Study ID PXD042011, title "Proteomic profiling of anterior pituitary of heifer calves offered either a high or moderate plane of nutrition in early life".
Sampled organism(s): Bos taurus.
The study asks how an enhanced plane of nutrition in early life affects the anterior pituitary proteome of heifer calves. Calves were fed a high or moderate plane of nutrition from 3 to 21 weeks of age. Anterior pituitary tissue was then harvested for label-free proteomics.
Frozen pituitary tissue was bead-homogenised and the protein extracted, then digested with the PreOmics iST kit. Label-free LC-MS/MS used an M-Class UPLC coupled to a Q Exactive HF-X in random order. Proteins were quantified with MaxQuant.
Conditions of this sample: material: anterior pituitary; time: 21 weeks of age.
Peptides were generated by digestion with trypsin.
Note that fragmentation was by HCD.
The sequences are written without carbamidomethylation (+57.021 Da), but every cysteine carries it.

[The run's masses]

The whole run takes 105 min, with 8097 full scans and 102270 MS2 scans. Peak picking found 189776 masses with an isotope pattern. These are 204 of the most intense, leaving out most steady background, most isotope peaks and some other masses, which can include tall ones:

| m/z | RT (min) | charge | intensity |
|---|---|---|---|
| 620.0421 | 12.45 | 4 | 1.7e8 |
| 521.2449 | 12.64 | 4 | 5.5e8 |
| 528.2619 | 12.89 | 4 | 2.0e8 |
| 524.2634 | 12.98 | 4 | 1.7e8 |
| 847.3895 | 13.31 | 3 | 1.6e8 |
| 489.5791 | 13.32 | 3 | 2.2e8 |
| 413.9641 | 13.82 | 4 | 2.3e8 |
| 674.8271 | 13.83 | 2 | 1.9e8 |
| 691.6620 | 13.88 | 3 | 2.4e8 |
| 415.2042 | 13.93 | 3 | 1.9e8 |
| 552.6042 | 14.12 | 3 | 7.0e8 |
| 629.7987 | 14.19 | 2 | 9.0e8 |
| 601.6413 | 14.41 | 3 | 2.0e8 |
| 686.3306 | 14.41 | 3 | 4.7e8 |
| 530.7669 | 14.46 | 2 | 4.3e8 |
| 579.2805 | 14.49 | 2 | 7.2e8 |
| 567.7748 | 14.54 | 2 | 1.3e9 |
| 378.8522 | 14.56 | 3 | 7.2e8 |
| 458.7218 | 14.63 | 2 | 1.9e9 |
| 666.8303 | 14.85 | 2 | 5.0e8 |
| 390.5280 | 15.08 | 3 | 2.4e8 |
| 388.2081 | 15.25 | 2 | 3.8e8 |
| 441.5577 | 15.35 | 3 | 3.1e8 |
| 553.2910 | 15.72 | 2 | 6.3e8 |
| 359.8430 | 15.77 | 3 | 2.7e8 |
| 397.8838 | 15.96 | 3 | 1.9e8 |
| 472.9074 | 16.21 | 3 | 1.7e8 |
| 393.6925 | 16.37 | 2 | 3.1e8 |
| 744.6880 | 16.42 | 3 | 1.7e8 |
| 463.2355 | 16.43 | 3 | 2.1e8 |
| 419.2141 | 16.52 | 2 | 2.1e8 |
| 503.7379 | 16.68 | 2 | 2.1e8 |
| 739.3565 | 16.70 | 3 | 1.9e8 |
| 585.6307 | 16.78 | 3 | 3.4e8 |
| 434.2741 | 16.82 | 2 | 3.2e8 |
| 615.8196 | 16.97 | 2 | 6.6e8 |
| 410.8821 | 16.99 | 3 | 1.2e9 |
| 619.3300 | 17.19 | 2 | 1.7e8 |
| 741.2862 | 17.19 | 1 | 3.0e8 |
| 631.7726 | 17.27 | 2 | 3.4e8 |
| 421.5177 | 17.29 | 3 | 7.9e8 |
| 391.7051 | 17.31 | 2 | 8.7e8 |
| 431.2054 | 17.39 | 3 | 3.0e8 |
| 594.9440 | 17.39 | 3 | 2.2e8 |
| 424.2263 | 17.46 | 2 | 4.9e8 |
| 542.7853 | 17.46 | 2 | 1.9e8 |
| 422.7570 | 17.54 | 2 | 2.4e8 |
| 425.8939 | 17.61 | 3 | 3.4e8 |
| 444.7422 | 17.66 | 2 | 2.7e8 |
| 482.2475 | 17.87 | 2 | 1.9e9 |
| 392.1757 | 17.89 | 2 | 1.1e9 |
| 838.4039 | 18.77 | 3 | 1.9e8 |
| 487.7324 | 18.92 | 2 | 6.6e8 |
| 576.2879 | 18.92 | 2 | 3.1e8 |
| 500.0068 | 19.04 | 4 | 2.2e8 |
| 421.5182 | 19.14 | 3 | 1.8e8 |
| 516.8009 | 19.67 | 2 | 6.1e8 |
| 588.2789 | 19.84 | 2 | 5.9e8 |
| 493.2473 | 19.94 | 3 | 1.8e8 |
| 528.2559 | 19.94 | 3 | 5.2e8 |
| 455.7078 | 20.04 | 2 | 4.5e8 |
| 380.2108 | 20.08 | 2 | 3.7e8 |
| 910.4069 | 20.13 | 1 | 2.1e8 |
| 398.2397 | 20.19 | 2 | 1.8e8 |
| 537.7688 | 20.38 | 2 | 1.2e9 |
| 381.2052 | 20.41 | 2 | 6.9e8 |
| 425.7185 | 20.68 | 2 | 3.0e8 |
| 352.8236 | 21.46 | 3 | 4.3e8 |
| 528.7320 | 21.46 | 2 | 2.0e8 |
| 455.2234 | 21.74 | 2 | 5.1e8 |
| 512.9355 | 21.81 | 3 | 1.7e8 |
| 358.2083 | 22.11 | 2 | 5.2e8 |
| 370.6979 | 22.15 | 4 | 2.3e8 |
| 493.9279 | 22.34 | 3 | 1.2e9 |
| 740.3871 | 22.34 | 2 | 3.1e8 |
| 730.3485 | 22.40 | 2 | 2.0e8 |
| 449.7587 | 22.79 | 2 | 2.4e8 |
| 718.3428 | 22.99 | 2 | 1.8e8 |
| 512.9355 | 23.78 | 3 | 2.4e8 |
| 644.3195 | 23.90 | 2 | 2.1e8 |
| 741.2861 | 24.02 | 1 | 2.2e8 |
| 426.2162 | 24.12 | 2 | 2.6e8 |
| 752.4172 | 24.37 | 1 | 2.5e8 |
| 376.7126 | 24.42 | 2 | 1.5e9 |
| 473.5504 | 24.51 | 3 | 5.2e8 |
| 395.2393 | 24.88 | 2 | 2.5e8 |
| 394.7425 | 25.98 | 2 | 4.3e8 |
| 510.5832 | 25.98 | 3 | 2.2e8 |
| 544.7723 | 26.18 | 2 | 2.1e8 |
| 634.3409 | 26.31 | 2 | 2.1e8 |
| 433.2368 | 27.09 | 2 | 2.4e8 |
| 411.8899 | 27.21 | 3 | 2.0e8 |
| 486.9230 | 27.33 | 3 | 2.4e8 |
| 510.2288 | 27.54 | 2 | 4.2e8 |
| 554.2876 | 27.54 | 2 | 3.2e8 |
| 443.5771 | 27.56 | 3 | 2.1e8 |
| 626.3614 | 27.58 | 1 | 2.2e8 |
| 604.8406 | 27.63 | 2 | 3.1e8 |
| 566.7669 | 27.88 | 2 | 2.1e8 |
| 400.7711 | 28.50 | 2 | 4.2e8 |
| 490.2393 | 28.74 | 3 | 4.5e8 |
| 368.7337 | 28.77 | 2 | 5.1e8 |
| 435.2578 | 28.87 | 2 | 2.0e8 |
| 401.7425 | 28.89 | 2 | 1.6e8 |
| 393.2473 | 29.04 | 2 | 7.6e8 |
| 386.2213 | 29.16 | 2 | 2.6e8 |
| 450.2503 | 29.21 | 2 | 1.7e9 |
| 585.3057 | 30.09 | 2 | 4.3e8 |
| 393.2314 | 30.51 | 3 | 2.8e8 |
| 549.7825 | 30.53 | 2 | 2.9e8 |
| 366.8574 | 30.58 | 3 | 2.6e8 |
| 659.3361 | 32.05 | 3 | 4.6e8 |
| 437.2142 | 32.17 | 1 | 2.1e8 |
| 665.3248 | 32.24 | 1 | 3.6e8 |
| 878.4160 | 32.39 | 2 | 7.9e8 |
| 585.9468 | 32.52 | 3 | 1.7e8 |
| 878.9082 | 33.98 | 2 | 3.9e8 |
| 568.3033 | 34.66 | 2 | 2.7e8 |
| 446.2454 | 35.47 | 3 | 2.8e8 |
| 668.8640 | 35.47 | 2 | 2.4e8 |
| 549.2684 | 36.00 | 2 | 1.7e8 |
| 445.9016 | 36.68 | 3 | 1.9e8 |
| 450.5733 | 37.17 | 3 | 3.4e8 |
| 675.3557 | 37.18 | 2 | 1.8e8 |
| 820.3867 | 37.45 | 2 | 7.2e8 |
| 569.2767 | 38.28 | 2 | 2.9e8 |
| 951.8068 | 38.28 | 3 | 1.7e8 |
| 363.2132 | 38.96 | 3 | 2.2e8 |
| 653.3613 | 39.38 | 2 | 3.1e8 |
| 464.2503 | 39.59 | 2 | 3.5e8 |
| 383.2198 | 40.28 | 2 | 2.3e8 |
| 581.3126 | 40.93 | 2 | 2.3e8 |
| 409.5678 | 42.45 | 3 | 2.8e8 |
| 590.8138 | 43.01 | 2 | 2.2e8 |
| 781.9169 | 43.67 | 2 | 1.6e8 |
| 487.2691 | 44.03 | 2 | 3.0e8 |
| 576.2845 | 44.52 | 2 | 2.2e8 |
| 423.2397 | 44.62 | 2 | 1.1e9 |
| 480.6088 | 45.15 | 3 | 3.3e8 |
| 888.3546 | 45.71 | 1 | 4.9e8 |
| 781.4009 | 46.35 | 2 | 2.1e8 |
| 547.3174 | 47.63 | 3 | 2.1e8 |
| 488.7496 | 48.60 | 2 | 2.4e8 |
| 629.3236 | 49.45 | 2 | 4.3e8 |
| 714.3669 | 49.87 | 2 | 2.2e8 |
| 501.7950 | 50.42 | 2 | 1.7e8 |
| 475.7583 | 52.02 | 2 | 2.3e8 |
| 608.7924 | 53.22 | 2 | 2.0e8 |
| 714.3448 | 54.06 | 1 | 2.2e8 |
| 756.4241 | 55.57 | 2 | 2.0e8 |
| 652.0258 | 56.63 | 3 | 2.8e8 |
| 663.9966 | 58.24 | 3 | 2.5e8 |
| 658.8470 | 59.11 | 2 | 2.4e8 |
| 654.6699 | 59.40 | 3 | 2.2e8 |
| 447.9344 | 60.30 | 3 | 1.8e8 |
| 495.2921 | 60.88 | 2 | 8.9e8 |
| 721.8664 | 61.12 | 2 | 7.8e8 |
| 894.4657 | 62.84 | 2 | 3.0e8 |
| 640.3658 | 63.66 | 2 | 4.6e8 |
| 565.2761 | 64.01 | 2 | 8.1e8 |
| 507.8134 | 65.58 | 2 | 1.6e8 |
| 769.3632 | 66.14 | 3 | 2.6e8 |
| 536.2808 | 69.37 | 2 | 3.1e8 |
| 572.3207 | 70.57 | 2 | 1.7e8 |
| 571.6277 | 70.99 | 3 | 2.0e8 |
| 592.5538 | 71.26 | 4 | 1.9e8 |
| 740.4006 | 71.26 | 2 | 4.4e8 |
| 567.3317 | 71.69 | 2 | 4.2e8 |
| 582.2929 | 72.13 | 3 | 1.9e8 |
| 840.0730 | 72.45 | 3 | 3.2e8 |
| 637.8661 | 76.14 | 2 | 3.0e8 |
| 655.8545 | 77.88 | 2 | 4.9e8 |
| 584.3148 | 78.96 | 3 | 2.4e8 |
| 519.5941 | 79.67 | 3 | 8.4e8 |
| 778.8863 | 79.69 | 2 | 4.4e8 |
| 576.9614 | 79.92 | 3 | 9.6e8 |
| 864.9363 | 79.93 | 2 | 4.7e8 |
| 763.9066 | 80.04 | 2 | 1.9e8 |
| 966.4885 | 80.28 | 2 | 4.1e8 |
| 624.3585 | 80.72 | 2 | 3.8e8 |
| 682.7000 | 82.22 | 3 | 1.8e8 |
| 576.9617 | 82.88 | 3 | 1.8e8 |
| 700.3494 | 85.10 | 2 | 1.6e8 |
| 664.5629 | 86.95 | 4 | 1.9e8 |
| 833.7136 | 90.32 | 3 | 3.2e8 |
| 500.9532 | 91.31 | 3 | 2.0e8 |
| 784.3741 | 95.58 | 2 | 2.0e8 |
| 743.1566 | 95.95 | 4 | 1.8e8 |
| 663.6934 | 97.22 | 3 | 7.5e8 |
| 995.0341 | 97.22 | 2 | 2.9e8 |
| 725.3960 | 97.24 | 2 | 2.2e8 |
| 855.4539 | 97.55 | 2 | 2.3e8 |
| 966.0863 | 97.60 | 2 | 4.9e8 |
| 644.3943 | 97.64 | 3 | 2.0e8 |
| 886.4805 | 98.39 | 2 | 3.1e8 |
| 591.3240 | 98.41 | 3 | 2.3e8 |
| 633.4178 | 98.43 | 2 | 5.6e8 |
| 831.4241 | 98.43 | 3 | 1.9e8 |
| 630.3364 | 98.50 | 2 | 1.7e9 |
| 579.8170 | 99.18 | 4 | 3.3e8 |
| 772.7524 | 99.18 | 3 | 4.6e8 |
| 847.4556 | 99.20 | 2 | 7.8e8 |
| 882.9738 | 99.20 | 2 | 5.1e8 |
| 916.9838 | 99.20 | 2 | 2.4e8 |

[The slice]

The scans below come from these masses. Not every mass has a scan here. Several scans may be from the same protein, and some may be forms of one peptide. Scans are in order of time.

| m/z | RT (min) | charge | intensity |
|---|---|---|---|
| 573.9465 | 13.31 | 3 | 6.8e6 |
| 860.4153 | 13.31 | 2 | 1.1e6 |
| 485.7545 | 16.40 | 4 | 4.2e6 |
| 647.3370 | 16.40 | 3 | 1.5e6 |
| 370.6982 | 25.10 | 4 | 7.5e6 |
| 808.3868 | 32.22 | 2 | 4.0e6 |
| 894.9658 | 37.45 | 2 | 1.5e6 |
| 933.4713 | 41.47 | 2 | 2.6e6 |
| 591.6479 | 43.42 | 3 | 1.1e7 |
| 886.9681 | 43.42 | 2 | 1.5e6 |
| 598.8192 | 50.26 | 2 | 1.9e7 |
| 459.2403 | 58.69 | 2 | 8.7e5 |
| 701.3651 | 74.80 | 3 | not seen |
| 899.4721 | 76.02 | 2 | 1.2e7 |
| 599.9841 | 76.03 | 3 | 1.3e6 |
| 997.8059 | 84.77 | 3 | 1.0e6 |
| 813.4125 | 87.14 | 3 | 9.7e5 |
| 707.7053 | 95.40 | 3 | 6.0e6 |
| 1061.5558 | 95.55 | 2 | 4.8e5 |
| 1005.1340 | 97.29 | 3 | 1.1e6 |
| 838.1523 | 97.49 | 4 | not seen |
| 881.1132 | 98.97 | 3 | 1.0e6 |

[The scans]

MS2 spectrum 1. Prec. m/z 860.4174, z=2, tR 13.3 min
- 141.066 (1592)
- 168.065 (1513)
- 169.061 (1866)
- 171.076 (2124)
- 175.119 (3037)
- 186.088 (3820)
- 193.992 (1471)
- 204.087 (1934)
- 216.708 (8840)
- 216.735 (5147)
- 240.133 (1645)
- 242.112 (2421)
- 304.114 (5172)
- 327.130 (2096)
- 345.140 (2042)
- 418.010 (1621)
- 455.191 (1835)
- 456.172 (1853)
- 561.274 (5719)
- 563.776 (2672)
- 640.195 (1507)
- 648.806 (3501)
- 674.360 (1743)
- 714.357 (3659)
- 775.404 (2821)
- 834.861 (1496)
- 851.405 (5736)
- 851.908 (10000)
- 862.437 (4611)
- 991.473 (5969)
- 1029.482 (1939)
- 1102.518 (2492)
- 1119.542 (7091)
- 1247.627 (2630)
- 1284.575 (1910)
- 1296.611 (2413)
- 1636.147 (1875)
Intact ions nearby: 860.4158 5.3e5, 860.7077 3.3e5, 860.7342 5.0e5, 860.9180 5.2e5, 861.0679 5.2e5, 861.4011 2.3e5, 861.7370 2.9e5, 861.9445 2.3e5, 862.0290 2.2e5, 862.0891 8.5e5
Assignments:
- y1, 175.119
- y6, 561.274
- y7, 674.360
- y8, 775.404
- y9, 862.437
- y10, 991.473
- y11, 1119.542
- y12, 1247.627
- b3, 345.140
- y11-NH3, 1102.518
- b3-H2O, 327.130
- b4-H2O, 455.191
- b4-NH3, 456.172
- parent-H2O²⁺, 851.405
- parent-NH3²⁺, 851.908
Top candidate: QDTQKQESTLGGGTNR (0.99)
Protein: Collagen alpha-1(XIV) chain (COL14A1, E1BA17)

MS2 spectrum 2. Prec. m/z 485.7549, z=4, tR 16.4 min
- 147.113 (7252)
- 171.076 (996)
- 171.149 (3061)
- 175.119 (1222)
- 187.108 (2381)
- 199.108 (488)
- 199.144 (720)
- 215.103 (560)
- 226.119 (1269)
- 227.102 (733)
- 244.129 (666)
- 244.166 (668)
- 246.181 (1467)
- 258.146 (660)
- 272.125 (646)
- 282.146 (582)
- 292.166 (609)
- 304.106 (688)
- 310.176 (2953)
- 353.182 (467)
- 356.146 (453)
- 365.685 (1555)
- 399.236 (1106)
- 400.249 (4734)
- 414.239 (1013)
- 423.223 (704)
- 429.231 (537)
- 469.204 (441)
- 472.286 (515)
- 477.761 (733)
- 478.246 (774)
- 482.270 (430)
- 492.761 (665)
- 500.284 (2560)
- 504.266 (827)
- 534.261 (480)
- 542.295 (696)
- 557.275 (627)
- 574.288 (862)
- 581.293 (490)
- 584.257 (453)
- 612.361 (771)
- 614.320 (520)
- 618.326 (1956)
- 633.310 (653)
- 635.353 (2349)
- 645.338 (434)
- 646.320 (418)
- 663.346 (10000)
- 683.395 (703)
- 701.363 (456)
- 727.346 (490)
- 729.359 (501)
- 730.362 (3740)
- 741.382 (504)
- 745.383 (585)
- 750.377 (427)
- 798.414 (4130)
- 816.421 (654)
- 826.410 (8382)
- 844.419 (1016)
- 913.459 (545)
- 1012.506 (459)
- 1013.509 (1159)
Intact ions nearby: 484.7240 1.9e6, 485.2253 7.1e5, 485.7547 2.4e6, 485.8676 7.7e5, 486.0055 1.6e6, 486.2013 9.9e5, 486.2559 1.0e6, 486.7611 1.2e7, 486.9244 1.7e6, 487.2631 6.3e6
Assignments:
- y1, 147.113
- y2, 246.181
- y4, 504.266
- y5, 633.310
- y6, 730.362
- y6²⁺, 365.685
- y9, 1013.509
- y16³⁺, 581.293
- y17³⁺, 614.320
- b2, 199.144
- a2, 171.149
- PEE internal, 356.146
- PEEEV internal, 584.257
Top candidate: VVDKGGENKPSVPEEEVK (0.90)
Protein: Collagen alpha-1(XIV) chain (COL14A1, E1BA17)

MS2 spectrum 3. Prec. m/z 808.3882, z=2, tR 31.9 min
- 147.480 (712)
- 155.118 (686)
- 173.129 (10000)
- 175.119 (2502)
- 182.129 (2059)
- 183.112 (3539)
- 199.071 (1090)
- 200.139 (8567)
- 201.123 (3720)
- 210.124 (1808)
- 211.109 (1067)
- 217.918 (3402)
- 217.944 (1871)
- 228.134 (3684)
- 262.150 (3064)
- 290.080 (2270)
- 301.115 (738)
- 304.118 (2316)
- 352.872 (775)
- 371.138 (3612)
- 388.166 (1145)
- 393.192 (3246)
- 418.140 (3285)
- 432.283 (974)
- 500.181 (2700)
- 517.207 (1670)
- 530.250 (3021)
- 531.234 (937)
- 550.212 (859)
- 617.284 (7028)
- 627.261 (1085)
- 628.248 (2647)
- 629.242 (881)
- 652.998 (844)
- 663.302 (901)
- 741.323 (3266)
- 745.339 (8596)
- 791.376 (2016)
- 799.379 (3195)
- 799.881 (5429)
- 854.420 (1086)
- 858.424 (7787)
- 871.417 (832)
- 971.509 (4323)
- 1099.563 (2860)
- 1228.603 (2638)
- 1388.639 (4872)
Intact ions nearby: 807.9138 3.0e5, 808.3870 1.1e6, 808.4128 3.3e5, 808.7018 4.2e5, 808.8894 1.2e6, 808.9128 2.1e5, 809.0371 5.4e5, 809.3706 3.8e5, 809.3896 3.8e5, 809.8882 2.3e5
Assignments:
- y1, 175.119
- y2, 262.150
- y3, 393.192
- y4, 530.250
- y5, 617.284
- y6, 745.339
- y7, 858.424
- y8, 971.509
- y9, 1099.563
- y10, 1228.603
- y11, 1388.639
- b2, 228.134
- b3, 388.166
- b4, 517.207
- b2-H2O, 210.124
- b2-NH3, 211.109
- b3-NH3, 371.138
- b4-NH3, 500.181
- b5-H2O, 627.261
- b6-NH3, 741.323
- a2, 200.139
- parent-H2O²⁺, 799.379
- parent-NH3²⁺, 799.881
- CE internal, 290.080
- CEQ internal, 418.140
Top candidate: QVCEQLIQSHMSR (0.99)
Protein: Collagen alpha-1(XIV) chain (COL14A1, E1BA17)

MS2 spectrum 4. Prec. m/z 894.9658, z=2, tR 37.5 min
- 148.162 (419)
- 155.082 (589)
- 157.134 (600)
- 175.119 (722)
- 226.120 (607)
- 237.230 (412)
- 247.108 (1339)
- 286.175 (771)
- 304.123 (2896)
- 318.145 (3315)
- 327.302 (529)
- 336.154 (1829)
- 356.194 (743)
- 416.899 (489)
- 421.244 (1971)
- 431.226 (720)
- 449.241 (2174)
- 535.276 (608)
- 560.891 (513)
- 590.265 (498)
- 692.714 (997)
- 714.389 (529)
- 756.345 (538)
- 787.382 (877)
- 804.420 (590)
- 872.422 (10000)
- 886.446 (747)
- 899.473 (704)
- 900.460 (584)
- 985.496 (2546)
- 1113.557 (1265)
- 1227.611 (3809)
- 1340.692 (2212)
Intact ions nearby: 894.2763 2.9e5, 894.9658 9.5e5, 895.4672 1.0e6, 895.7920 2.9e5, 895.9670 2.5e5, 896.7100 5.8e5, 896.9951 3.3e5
Assignments:
- y1, 175.119
- y5, 535.276
- y8, 872.422
- y9, 985.496
- y10, 1113.557
- y11, 1227.611
- y12, 1340.692
- b3, 336.154
- b4, 449.241
- b7, 804.420
- b2-H2O, 247.108
- b3-H2O, 318.145
- b4-H2O, 431.226
- a4, 421.244
- parent-NH3²⁺, 886.446
- TAI internal, 286.175
- LNQ internal, 356.194
Top candidate: YTAILNQIP[Oxidation]SHSSSVR (0.65); else YTAILNQIPSH[Oxidation]SSSVR (0.05)
Too few site-determining ions to place the modification firmly.
Protein: Collagen alpha-1(XIV) chain (COL14A1, E1BA17), if the peptide is right

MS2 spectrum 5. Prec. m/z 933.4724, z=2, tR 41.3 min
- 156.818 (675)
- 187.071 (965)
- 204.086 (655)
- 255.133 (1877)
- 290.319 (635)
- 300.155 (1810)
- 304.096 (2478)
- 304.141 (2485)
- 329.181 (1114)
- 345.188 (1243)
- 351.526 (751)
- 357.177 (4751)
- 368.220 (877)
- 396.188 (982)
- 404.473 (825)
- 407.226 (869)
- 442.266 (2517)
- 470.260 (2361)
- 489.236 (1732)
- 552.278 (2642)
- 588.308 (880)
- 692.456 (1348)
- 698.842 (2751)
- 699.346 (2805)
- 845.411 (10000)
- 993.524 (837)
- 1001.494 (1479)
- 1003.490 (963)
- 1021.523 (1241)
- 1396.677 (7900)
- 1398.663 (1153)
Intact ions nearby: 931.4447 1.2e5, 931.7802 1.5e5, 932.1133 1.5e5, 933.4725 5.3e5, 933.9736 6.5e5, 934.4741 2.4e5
Assignments:
- y3, 345.188
- y5, 489.236
- y6, 588.308
- y9, 845.411
- y11, 1001.494
- y15, 1396.677
- y15²⁺, 698.842
- b2, 187.071
- b3, 300.155
- b4, 357.177
- b5, 470.260
- b11, 1021.523
- a4, 329.181
- a5, 442.266
- P[Oxidation]GPQ internal, 396.188
- P[Oxidation]GPQGV internal, 552.278
- y15²⁺ isotope, 699.346
Top candidate: GEIGLP[Oxidation]GPQGVP[Oxidation]GSVGSP[Oxidation]GR (0.35)
Protein: Collagen alpha-1(XIV) chain (COL14A1, E1BA17), if the peptide is right

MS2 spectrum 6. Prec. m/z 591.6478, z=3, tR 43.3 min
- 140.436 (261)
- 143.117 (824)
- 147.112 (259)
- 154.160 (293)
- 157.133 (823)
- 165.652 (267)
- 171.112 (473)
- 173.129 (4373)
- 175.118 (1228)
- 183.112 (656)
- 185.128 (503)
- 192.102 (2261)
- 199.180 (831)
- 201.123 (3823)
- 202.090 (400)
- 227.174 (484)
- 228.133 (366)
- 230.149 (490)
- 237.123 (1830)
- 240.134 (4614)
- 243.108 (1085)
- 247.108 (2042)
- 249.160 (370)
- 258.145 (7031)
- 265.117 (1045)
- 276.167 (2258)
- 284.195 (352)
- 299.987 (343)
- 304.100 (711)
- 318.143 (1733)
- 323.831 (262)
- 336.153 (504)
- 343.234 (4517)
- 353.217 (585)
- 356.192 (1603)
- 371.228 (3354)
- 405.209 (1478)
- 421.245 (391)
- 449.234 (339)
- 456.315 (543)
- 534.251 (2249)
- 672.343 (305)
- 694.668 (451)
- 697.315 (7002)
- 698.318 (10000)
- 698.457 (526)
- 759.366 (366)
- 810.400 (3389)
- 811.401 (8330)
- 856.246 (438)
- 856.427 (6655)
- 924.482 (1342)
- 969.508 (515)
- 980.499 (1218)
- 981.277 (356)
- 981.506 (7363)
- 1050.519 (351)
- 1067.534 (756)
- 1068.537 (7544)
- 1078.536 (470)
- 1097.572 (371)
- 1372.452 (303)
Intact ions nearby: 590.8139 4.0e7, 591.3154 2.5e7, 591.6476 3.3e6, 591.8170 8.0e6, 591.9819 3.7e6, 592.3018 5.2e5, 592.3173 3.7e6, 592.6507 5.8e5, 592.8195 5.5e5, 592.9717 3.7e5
Assignments:
- y1, 175.118
- y6, 672.343
- y7, 759.366
- y8, 856.427
- y9, 969.508
- y10, 1097.572
- b2, 265.117
- b3, 336.153
- b4, 449.234
- b2-H2O, 247.108
- b3-H2O, 318.143
- a2, 237.123
- a4, 421.245
Top candidate: YTAILNQIPSHSSSVR (0.90)
Protein: Collagen alpha-1(XIV) chain (COL14A1, E1BA17)
Probably mixed in: ISGLIYEETR [z=2] - b2 201.123, b3 258.145, y2 276.167, b4 371.228, y3 405.209, y4 534.251, y5 697.315, y6 810.400, y8 980.499, y9 1067.534

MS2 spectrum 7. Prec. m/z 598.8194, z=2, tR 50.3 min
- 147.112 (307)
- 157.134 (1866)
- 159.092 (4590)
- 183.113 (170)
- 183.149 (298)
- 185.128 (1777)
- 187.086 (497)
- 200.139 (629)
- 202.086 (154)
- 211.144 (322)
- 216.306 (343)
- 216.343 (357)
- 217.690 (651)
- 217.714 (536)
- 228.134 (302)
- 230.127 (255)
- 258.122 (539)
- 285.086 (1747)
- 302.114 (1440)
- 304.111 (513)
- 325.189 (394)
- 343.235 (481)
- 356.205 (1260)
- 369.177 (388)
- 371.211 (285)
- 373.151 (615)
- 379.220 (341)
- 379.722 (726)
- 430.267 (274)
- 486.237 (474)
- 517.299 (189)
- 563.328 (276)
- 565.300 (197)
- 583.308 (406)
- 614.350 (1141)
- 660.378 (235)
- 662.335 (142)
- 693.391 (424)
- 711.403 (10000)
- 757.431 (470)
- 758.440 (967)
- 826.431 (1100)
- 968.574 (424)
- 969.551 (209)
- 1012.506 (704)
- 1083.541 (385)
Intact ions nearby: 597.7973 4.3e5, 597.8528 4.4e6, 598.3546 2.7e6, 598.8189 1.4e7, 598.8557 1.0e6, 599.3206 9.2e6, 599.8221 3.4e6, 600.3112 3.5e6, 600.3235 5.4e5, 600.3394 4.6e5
Assignments:
- y1, 147.112
- y3, 343.235
- y4, 430.267
- y5, 517.299
- y6, 614.350
- y7, 711.403
- y7²⁺, 356.205
- y8, 826.431
- y9, 1012.506
- y10, 1083.541
- b2, 185.128
- b3, 371.211
- b4, 486.237
- y7-H2O, 693.391
- b6-H2O, 662.335
- a2, 157.134
- AW-CO internal, 230.127
- AW internal, 258.122
- WD internal, 302.114
- PPSS internal, 369.177
- AWD internal, 373.151
- PPSSPV internal, 565.300
- imm W, 159.092
Top candidate: IAWDPPSSPVK (0.99)
Protein: Collagen alpha-1(XIV) chain (COL14A1, E1BA17)
Probably mixed in: NLPLPPPPPPR [z=2] - b2 228.134, b3 325.189, y5 563.328, y6 660.378, y7 757.431

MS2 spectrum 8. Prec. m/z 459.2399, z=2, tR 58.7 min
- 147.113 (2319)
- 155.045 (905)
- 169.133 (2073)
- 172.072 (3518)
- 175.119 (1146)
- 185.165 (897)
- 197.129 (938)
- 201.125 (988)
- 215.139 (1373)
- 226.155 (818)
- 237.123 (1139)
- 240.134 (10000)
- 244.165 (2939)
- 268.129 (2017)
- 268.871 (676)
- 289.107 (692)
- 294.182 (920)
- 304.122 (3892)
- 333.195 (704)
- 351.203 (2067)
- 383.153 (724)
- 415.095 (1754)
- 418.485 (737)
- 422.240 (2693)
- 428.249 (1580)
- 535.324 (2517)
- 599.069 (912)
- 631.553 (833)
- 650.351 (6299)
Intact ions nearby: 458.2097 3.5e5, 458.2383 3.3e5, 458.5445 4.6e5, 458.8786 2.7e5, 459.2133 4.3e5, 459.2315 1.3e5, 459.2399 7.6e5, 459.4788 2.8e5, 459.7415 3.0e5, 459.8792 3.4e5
Assignments:
- y1, 147.113
- y2, 294.182
- y3, 351.203
- y4, 422.240
- y5, 535.324
- y6, 650.351
- b2, 155.045
- b3, 268.129
- b4, 383.153
- y3-H2O, 333.195
- a3, 240.134
Top candidate: D[Dehydrated]GIDLAGFK (0.85)
Protein: Collagen alpha-1(XIV) chain (COL14A1, E1BA17)

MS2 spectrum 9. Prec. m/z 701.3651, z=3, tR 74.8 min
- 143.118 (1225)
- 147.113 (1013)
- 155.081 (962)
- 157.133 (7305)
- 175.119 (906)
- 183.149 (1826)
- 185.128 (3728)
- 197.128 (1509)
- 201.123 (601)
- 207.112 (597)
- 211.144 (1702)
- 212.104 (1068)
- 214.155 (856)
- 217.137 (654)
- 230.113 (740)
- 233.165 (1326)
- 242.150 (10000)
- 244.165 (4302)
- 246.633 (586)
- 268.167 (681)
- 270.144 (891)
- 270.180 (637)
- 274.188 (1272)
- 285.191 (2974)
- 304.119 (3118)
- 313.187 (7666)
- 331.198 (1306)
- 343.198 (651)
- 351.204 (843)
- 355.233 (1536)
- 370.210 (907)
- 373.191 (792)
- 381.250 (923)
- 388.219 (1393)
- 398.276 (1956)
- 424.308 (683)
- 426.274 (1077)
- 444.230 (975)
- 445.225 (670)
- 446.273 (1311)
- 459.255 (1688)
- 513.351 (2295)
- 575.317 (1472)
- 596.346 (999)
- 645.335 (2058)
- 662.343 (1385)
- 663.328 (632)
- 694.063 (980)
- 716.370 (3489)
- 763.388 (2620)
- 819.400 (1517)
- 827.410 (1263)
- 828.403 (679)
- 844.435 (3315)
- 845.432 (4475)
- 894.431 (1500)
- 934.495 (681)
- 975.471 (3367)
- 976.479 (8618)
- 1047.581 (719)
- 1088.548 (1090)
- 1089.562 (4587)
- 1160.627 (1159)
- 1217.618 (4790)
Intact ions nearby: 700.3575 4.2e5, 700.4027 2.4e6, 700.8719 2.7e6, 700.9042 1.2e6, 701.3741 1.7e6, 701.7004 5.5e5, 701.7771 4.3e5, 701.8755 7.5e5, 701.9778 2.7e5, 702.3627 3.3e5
Assignments:
- y1, 175.119
- y4, 446.273
- y5, 575.317
- y6, 662.343
- y7, 763.388
- y8, 894.431
- y13²⁺, 716.370
- b3, 230.113
- b4, 343.198
- y7-H2O²⁺, 373.191
- b3-H2O, 212.104
- b7-H2O, 596.346
Top candidate: ASALATVGPPTELMTSEVTAR (0.90)
Protein: Collagen alpha-1(XIV) chain (COL14A1, E1BA17)
Probably mixed in: ALGALMQAWAGSPK [z=2] - y1 147.113, b2 185.128, b3 242.150, y2 244.165, b4 313.187, y3 331.198, y4 388.219, b5 426.274, y5 459.255, y6 645.335, y8 844.435, y9 975.471, y10 1088.548

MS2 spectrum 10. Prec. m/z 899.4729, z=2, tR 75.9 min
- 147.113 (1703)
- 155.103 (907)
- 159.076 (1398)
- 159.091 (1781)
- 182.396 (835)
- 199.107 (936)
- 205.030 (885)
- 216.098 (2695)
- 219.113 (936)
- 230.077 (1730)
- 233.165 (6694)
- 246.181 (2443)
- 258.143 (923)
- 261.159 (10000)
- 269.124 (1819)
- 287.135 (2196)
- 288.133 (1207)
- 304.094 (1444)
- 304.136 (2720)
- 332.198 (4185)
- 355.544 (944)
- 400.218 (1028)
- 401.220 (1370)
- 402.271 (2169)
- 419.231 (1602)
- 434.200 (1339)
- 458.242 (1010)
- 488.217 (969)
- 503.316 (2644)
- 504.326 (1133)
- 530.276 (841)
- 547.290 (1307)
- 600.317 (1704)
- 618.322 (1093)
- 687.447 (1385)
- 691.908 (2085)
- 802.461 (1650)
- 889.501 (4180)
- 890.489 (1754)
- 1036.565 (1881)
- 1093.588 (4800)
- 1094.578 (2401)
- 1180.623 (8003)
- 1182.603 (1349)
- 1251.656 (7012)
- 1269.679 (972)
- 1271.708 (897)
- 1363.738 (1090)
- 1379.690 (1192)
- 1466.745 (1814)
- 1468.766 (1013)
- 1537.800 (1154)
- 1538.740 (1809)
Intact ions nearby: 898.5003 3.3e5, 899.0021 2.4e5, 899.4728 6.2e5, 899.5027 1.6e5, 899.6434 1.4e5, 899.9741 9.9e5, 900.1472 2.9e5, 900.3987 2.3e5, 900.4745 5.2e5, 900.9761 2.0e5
Assignments:
- y1, 147.113
- y2, 246.181
- y4, 402.271
- y5, 503.316
- y7, 687.447
- y8, 802.461
- y9, 889.501
- y10, 1036.565
- y11, 1093.588
- y12, 1180.623
- y13, 1251.656
- y15, 1466.745
- y16, 1537.800
- b2, 261.159
- b3, 332.198
- b4, 419.231
- b5, 547.290
- b6, 618.322
- b4-H2O, 401.220
- b6-H2O, 600.317
- a2, 233.165
- AS internal, 159.076
- SQ internal, 216.098
- FA internal, 219.113
- TGV internal, 258.143
- ASQ-H2O internal, 269.124
- ASQ internal, 287.135
- FASQ internal, 434.200
Top candidate: IFASQASGFSDALTGVVK (0.99)
Protein: Collagen alpha-1(XIV) chain (COL14A1, E1BA17)

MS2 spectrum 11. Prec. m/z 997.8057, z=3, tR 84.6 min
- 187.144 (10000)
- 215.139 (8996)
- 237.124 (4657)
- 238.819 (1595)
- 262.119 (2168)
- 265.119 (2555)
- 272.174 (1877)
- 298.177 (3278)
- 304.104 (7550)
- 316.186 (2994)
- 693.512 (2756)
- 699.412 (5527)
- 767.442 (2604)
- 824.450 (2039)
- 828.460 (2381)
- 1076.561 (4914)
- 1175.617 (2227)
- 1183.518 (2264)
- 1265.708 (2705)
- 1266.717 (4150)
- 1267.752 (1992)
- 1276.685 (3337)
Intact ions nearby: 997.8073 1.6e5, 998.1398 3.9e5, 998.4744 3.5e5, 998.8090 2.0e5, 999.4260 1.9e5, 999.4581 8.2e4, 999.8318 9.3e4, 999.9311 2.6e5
Assignments:
- y6, 699.412
- y7, 828.460
- y9, 1076.561
- y11, 1276.685
- b2, 215.139
- b3, 316.186
- b3-H2O, 298.177
- a2, 187.144
- TY-CO internal, 237.124
- FN internal, 262.119
- TY internal, 265.119
Top candidate: TLTYFNYDYSGDFQTVTFEGPEIRK (0.90)
Protein: Collagen alpha-1(XIV) chain (COL14A1, E1BA17)

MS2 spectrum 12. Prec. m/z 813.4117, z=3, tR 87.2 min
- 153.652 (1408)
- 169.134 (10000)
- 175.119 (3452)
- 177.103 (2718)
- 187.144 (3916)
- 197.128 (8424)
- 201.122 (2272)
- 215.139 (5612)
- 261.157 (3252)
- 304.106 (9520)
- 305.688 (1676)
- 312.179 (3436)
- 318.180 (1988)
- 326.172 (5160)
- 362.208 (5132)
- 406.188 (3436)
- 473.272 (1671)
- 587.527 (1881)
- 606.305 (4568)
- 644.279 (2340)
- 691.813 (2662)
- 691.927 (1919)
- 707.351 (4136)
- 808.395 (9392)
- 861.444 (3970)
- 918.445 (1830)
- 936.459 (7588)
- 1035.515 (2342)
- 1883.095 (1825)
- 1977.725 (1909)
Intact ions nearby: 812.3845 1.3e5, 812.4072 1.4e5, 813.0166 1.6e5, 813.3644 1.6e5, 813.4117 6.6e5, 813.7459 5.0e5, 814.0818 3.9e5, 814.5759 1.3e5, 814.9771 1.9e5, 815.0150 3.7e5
Assignments:
- y1, 175.119
- y3, 406.188
- y5, 606.305
- y6, 707.351
- y7, 808.395
- y8, 936.459
- b2, 215.139
- b3, 362.208
- y8-H2O, 918.445
- b2-H2O, 197.128
- a2, 187.144
- VT internal, 201.122
- FLG internal, 318.180
Top candidate: TLFLGVTDLQADEVQTTSLCAR (0.90)
Protein: Collagen alpha-1(XIV) chain (COL14A1, E1BA17)

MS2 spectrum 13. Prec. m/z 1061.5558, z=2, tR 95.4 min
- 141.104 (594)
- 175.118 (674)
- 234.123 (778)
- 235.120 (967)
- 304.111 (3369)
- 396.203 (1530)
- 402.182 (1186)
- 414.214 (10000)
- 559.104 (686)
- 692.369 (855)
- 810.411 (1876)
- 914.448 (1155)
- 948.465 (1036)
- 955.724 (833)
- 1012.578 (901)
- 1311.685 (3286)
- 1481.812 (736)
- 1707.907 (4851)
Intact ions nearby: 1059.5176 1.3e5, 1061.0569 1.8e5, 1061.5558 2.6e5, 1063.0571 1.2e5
Assignments:
- y1, 175.118
- y8, 1012.578
- y11, 1311.685
- y13, 1481.812
- y15, 1707.907
- b3, 414.214
- b7, 810.411
- b3-H2O, 396.203
- HP internal, 235.120
Top candidate: YLHPEGLPSDYTISILFR picked at isotope +1 (0.90)
Protein: Collagen alpha-1(XIV) chain (COL14A1, E1BA17)

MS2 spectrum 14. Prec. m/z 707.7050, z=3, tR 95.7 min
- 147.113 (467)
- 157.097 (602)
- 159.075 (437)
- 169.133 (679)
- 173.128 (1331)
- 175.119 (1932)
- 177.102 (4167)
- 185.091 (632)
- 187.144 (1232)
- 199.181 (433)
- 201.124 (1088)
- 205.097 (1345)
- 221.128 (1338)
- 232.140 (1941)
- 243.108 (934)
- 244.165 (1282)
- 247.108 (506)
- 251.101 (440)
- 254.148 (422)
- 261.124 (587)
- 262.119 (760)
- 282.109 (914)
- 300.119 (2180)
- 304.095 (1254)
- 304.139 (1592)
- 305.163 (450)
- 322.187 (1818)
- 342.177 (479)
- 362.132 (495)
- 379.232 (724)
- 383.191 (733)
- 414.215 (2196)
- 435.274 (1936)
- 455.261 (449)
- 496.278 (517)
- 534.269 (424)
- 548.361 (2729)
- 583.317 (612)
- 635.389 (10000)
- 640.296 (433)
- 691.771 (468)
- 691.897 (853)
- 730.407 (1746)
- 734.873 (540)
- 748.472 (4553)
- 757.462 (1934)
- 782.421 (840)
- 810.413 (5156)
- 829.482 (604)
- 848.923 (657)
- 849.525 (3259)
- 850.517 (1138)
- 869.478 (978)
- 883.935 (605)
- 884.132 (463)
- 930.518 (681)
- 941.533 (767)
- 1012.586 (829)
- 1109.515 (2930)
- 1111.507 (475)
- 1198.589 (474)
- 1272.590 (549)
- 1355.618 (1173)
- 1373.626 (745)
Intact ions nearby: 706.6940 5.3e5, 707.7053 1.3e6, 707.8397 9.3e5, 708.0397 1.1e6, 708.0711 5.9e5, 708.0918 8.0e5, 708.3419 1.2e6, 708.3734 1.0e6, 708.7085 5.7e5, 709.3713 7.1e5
Assignments:
- y1, 175.119
- y2, 322.187
- y3, 435.274
- y4, 548.361
- y5, 635.389
- y6, 748.472
- y7, 849.525
- y8, 1012.586
- b3, 414.215
- b7, 810.413
- b10, 1109.515
- b11, 1272.590
- b12, 1373.626
- y2-NH3, 305.163
- b12-H2O, 1355.618
- b13-H2O²⁺, 734.873
- a7, 782.421
- PS-CO internal, 157.097
- IS-CO internal, 173.128
- PS internal, 185.091
- IS internal, 201.124
- PSD-H2O internal, 282.109
- PSD internal, 300.119
Top candidate: YLHPEGLPSDYTISILFR (0.99)
Protein: Collagen alpha-1(XIV) chain (COL14A1, E1BA17)

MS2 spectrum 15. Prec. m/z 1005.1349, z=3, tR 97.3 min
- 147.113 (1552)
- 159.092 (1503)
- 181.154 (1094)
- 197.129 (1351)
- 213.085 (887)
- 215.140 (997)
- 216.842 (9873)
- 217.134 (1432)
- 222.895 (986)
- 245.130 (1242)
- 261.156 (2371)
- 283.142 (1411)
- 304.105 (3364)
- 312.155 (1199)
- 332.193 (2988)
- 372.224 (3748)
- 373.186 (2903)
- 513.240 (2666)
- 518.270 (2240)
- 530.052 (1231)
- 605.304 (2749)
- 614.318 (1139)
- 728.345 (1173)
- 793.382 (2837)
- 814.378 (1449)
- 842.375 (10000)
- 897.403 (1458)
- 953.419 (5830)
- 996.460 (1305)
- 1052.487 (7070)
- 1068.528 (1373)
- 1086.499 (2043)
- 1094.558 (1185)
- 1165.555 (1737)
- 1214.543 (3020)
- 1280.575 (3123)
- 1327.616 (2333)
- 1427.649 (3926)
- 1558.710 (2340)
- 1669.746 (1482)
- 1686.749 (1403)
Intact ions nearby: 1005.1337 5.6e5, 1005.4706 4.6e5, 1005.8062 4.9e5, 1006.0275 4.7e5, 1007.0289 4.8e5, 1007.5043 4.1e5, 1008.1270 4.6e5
Assignments:
- y1, 147.113
- y2, 261.156
- y3, 332.193
- y4, 518.270
- y5, 605.304
- y7, 793.382
- y8, 953.419
- y9, 1052.487
- y10, 1165.555
- y11, 1280.575
- y12, 1427.649
- y13, 1558.710
- y14, 1686.749
- b5, 513.240
- b9, 842.375
- b11, 1086.499
- b12, 1214.543
- b13, 1327.616
- b14²⁺, 728.345
- y14-NH3, 1669.746
- a9, 814.378
- PN[Deamidated] internal, 213.085
- PF-CO internal, 217.134
- PF internal, 245.130
- PFQ internal, 373.186
- imm W, 159.092
Top candidate: SRGPN[Deamidated]GNSAPFQLQMFDIVCSTSWANK (0.90)
Protein: Collagen alpha-1(XIV) chain (COL14A1, E1BA17)

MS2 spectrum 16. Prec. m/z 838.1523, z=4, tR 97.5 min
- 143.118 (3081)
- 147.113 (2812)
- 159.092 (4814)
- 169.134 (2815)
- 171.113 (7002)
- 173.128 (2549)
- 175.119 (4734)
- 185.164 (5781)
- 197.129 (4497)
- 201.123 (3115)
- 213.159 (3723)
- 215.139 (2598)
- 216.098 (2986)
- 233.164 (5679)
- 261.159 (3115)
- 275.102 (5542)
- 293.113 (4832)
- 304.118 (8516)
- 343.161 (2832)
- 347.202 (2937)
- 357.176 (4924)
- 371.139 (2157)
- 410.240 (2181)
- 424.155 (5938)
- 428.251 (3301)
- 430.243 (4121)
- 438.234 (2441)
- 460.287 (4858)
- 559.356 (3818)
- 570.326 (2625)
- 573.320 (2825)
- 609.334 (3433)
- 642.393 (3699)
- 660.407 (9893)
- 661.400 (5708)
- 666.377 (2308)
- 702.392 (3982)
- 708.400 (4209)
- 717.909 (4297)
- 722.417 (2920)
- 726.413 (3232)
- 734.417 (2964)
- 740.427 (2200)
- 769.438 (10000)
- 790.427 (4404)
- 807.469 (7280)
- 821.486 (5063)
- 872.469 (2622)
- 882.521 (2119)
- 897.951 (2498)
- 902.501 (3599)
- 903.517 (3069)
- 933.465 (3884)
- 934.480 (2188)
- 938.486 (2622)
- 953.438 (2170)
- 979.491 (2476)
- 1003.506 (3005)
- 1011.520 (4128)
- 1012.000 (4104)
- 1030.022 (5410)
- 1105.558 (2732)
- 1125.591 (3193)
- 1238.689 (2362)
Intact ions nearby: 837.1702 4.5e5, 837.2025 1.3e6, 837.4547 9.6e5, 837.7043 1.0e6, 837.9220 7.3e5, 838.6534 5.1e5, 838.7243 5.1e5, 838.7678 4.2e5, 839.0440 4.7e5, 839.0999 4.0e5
Assignments:
- y1, 175.119
- y4, 430.243
- y7, 702.392
- y9, 902.501
- y17²⁺, 897.951
- y18²⁺, 933.465
- y20²⁺, 1011.520
- b3-H2O, 371.139
Top candidate: EMQSDGYSIFAVGVADADYSELVSIGSKPSAR (0.60)
Protein: Collagen alpha-1(XIV) chain (COL14A1, E1BA17), if the peptide is right

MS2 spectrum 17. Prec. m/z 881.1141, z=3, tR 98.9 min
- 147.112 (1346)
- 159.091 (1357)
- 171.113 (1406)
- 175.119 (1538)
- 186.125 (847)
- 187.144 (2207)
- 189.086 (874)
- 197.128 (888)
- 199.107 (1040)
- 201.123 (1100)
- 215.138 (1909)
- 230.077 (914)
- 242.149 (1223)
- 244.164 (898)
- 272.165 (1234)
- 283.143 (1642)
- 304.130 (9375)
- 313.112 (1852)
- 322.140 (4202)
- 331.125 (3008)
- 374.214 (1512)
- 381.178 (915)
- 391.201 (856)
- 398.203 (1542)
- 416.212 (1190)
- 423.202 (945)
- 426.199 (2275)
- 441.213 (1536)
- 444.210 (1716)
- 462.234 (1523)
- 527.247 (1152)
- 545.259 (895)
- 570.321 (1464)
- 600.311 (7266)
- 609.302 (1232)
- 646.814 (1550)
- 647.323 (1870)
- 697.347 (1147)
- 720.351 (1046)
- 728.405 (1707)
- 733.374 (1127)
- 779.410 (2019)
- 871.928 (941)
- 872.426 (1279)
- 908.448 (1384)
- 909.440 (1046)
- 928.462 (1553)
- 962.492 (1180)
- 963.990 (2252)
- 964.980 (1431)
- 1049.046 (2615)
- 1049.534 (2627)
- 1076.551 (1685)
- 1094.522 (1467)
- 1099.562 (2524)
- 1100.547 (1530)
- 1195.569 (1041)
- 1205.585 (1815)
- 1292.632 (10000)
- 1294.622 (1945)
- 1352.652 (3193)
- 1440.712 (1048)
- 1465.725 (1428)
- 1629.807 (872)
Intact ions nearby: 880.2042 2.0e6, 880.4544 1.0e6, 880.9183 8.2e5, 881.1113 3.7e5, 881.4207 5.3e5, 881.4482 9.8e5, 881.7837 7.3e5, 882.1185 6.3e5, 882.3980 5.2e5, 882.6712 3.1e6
Assignments:
- y1, 175.119
- y4, 374.214
- y6, 600.311
- y7, 728.405
- y9, 962.492
- y10, 1076.551
- y11, 1205.585
- y12, 1352.652
- y13, 1465.725
- y13²⁺, 733.374
- y15²⁺, 871.928
- y16²⁺, 928.462
- y17²⁺, 963.990
- y19²⁺, 1049.046
- y20²⁺, 1099.562
- y24²⁺, 1292.632
- b3, 230.077
- b4, 331.125
- b5, 444.210
- b6, 545.259
- b4-H2O, 313.112
- b5-H2O, 426.199
- b6-H2O, 527.247
- b8-H2O, 697.347
- a5, 416.212
- GL internal, 171.113
- TL-CO internal, 187.144
- TL-H2O internal, 197.128
- TL internal, 215.138
- GLA internal, 242.149
- ALNY internal, 462.234
- y15²⁺ isotope, 872.426
Top candidate: GGN[Deamidated]TLTGLALNYIFENSFKPEAGAR (0.95)
Protein: Collagen alpha-1(XIV) chain (COL14A1, E1BA17)

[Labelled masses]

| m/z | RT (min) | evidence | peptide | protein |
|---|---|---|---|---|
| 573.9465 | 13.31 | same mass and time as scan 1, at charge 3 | QDTQKQESTLGGGTNR | COL14A1 |
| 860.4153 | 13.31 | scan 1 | QDTQKQESTLGGGTNR | COL14A1 |
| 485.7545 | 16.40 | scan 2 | VVDKGGENKPSVPEEEVK | COL14A1 |
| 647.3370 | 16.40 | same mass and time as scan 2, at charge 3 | VVDKGGENKPSVPEEEVK | COL14A1 |
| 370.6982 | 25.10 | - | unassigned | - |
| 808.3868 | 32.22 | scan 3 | QVCEQLIQSHMSR | COL14A1 |
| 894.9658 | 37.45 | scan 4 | YTAILNQIP[Oxidation]SHSSSVR (uncertain) | COL14A1, if the peptide is right |
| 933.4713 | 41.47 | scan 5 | GEIGLP[Oxidation]GPQGVP[Oxidation]GSVGSP[Oxidation]GR (only a guess) | COL14A1, if the peptide is right |
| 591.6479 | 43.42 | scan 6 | YTAILNQIPSHSSSVR | COL14A1 |
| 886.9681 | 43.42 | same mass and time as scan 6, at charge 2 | YTAILNQIPSHSSSVR | COL14A1 |
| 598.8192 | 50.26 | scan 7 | IAWDPPSSPVK | COL14A1 |
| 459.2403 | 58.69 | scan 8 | D[Dehydrated]GIDLAGFK | COL14A1 |
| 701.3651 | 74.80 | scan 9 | ASALATVGPPTELMTSEVTAR | COL14A1 |
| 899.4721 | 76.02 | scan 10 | IFASQASGFSDALTGVVK | COL14A1 |
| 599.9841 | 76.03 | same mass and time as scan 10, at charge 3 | IFASQASGFSDALTGVVK | COL14A1 |
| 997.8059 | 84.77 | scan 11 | TLTYFNYDYSGDFQTVTFEGPEIRK | COL14A1 |
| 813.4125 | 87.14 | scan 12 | TLFLGVTDLQADEVQTTSLCAR | COL14A1 |
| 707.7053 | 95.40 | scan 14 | YLHPEGLPSDYTISILFR | COL14A1 |
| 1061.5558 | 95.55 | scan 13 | YLHPEGLPSDYTISILFR picked at isotope +1 | COL14A1 |
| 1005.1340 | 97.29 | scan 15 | SRGPN[Deamidated]GNSAPFQLQMFDIVCSTSWANK | COL14A1 |
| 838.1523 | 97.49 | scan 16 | EMQSDGYSIFAVGVADADYSELVSIGSKPSAR (uncertain) | COL14A1, if the peptide is right |
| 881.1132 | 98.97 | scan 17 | GGN[Deamidated]TLTGLALNYIFENSFKPEAGAR | COL14A1 |

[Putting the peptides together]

- Scans 1, 2, 3, 6, 7, 8, 9, 10, 11, 12, 13, 14, 15 and 17: 13 peptides of Collagen alpha-1(XIV) chain (COL14A1, E1BA17). These scans cover residues 139-156, 240-264, 355-375, 856-866, 908-947, 965-980, 1232-1240, 1285-1302, 1336-1360, 1412-1438 and 1631-1659 of its 1789 residues. Scans 4, 5 and 16 may belong here too.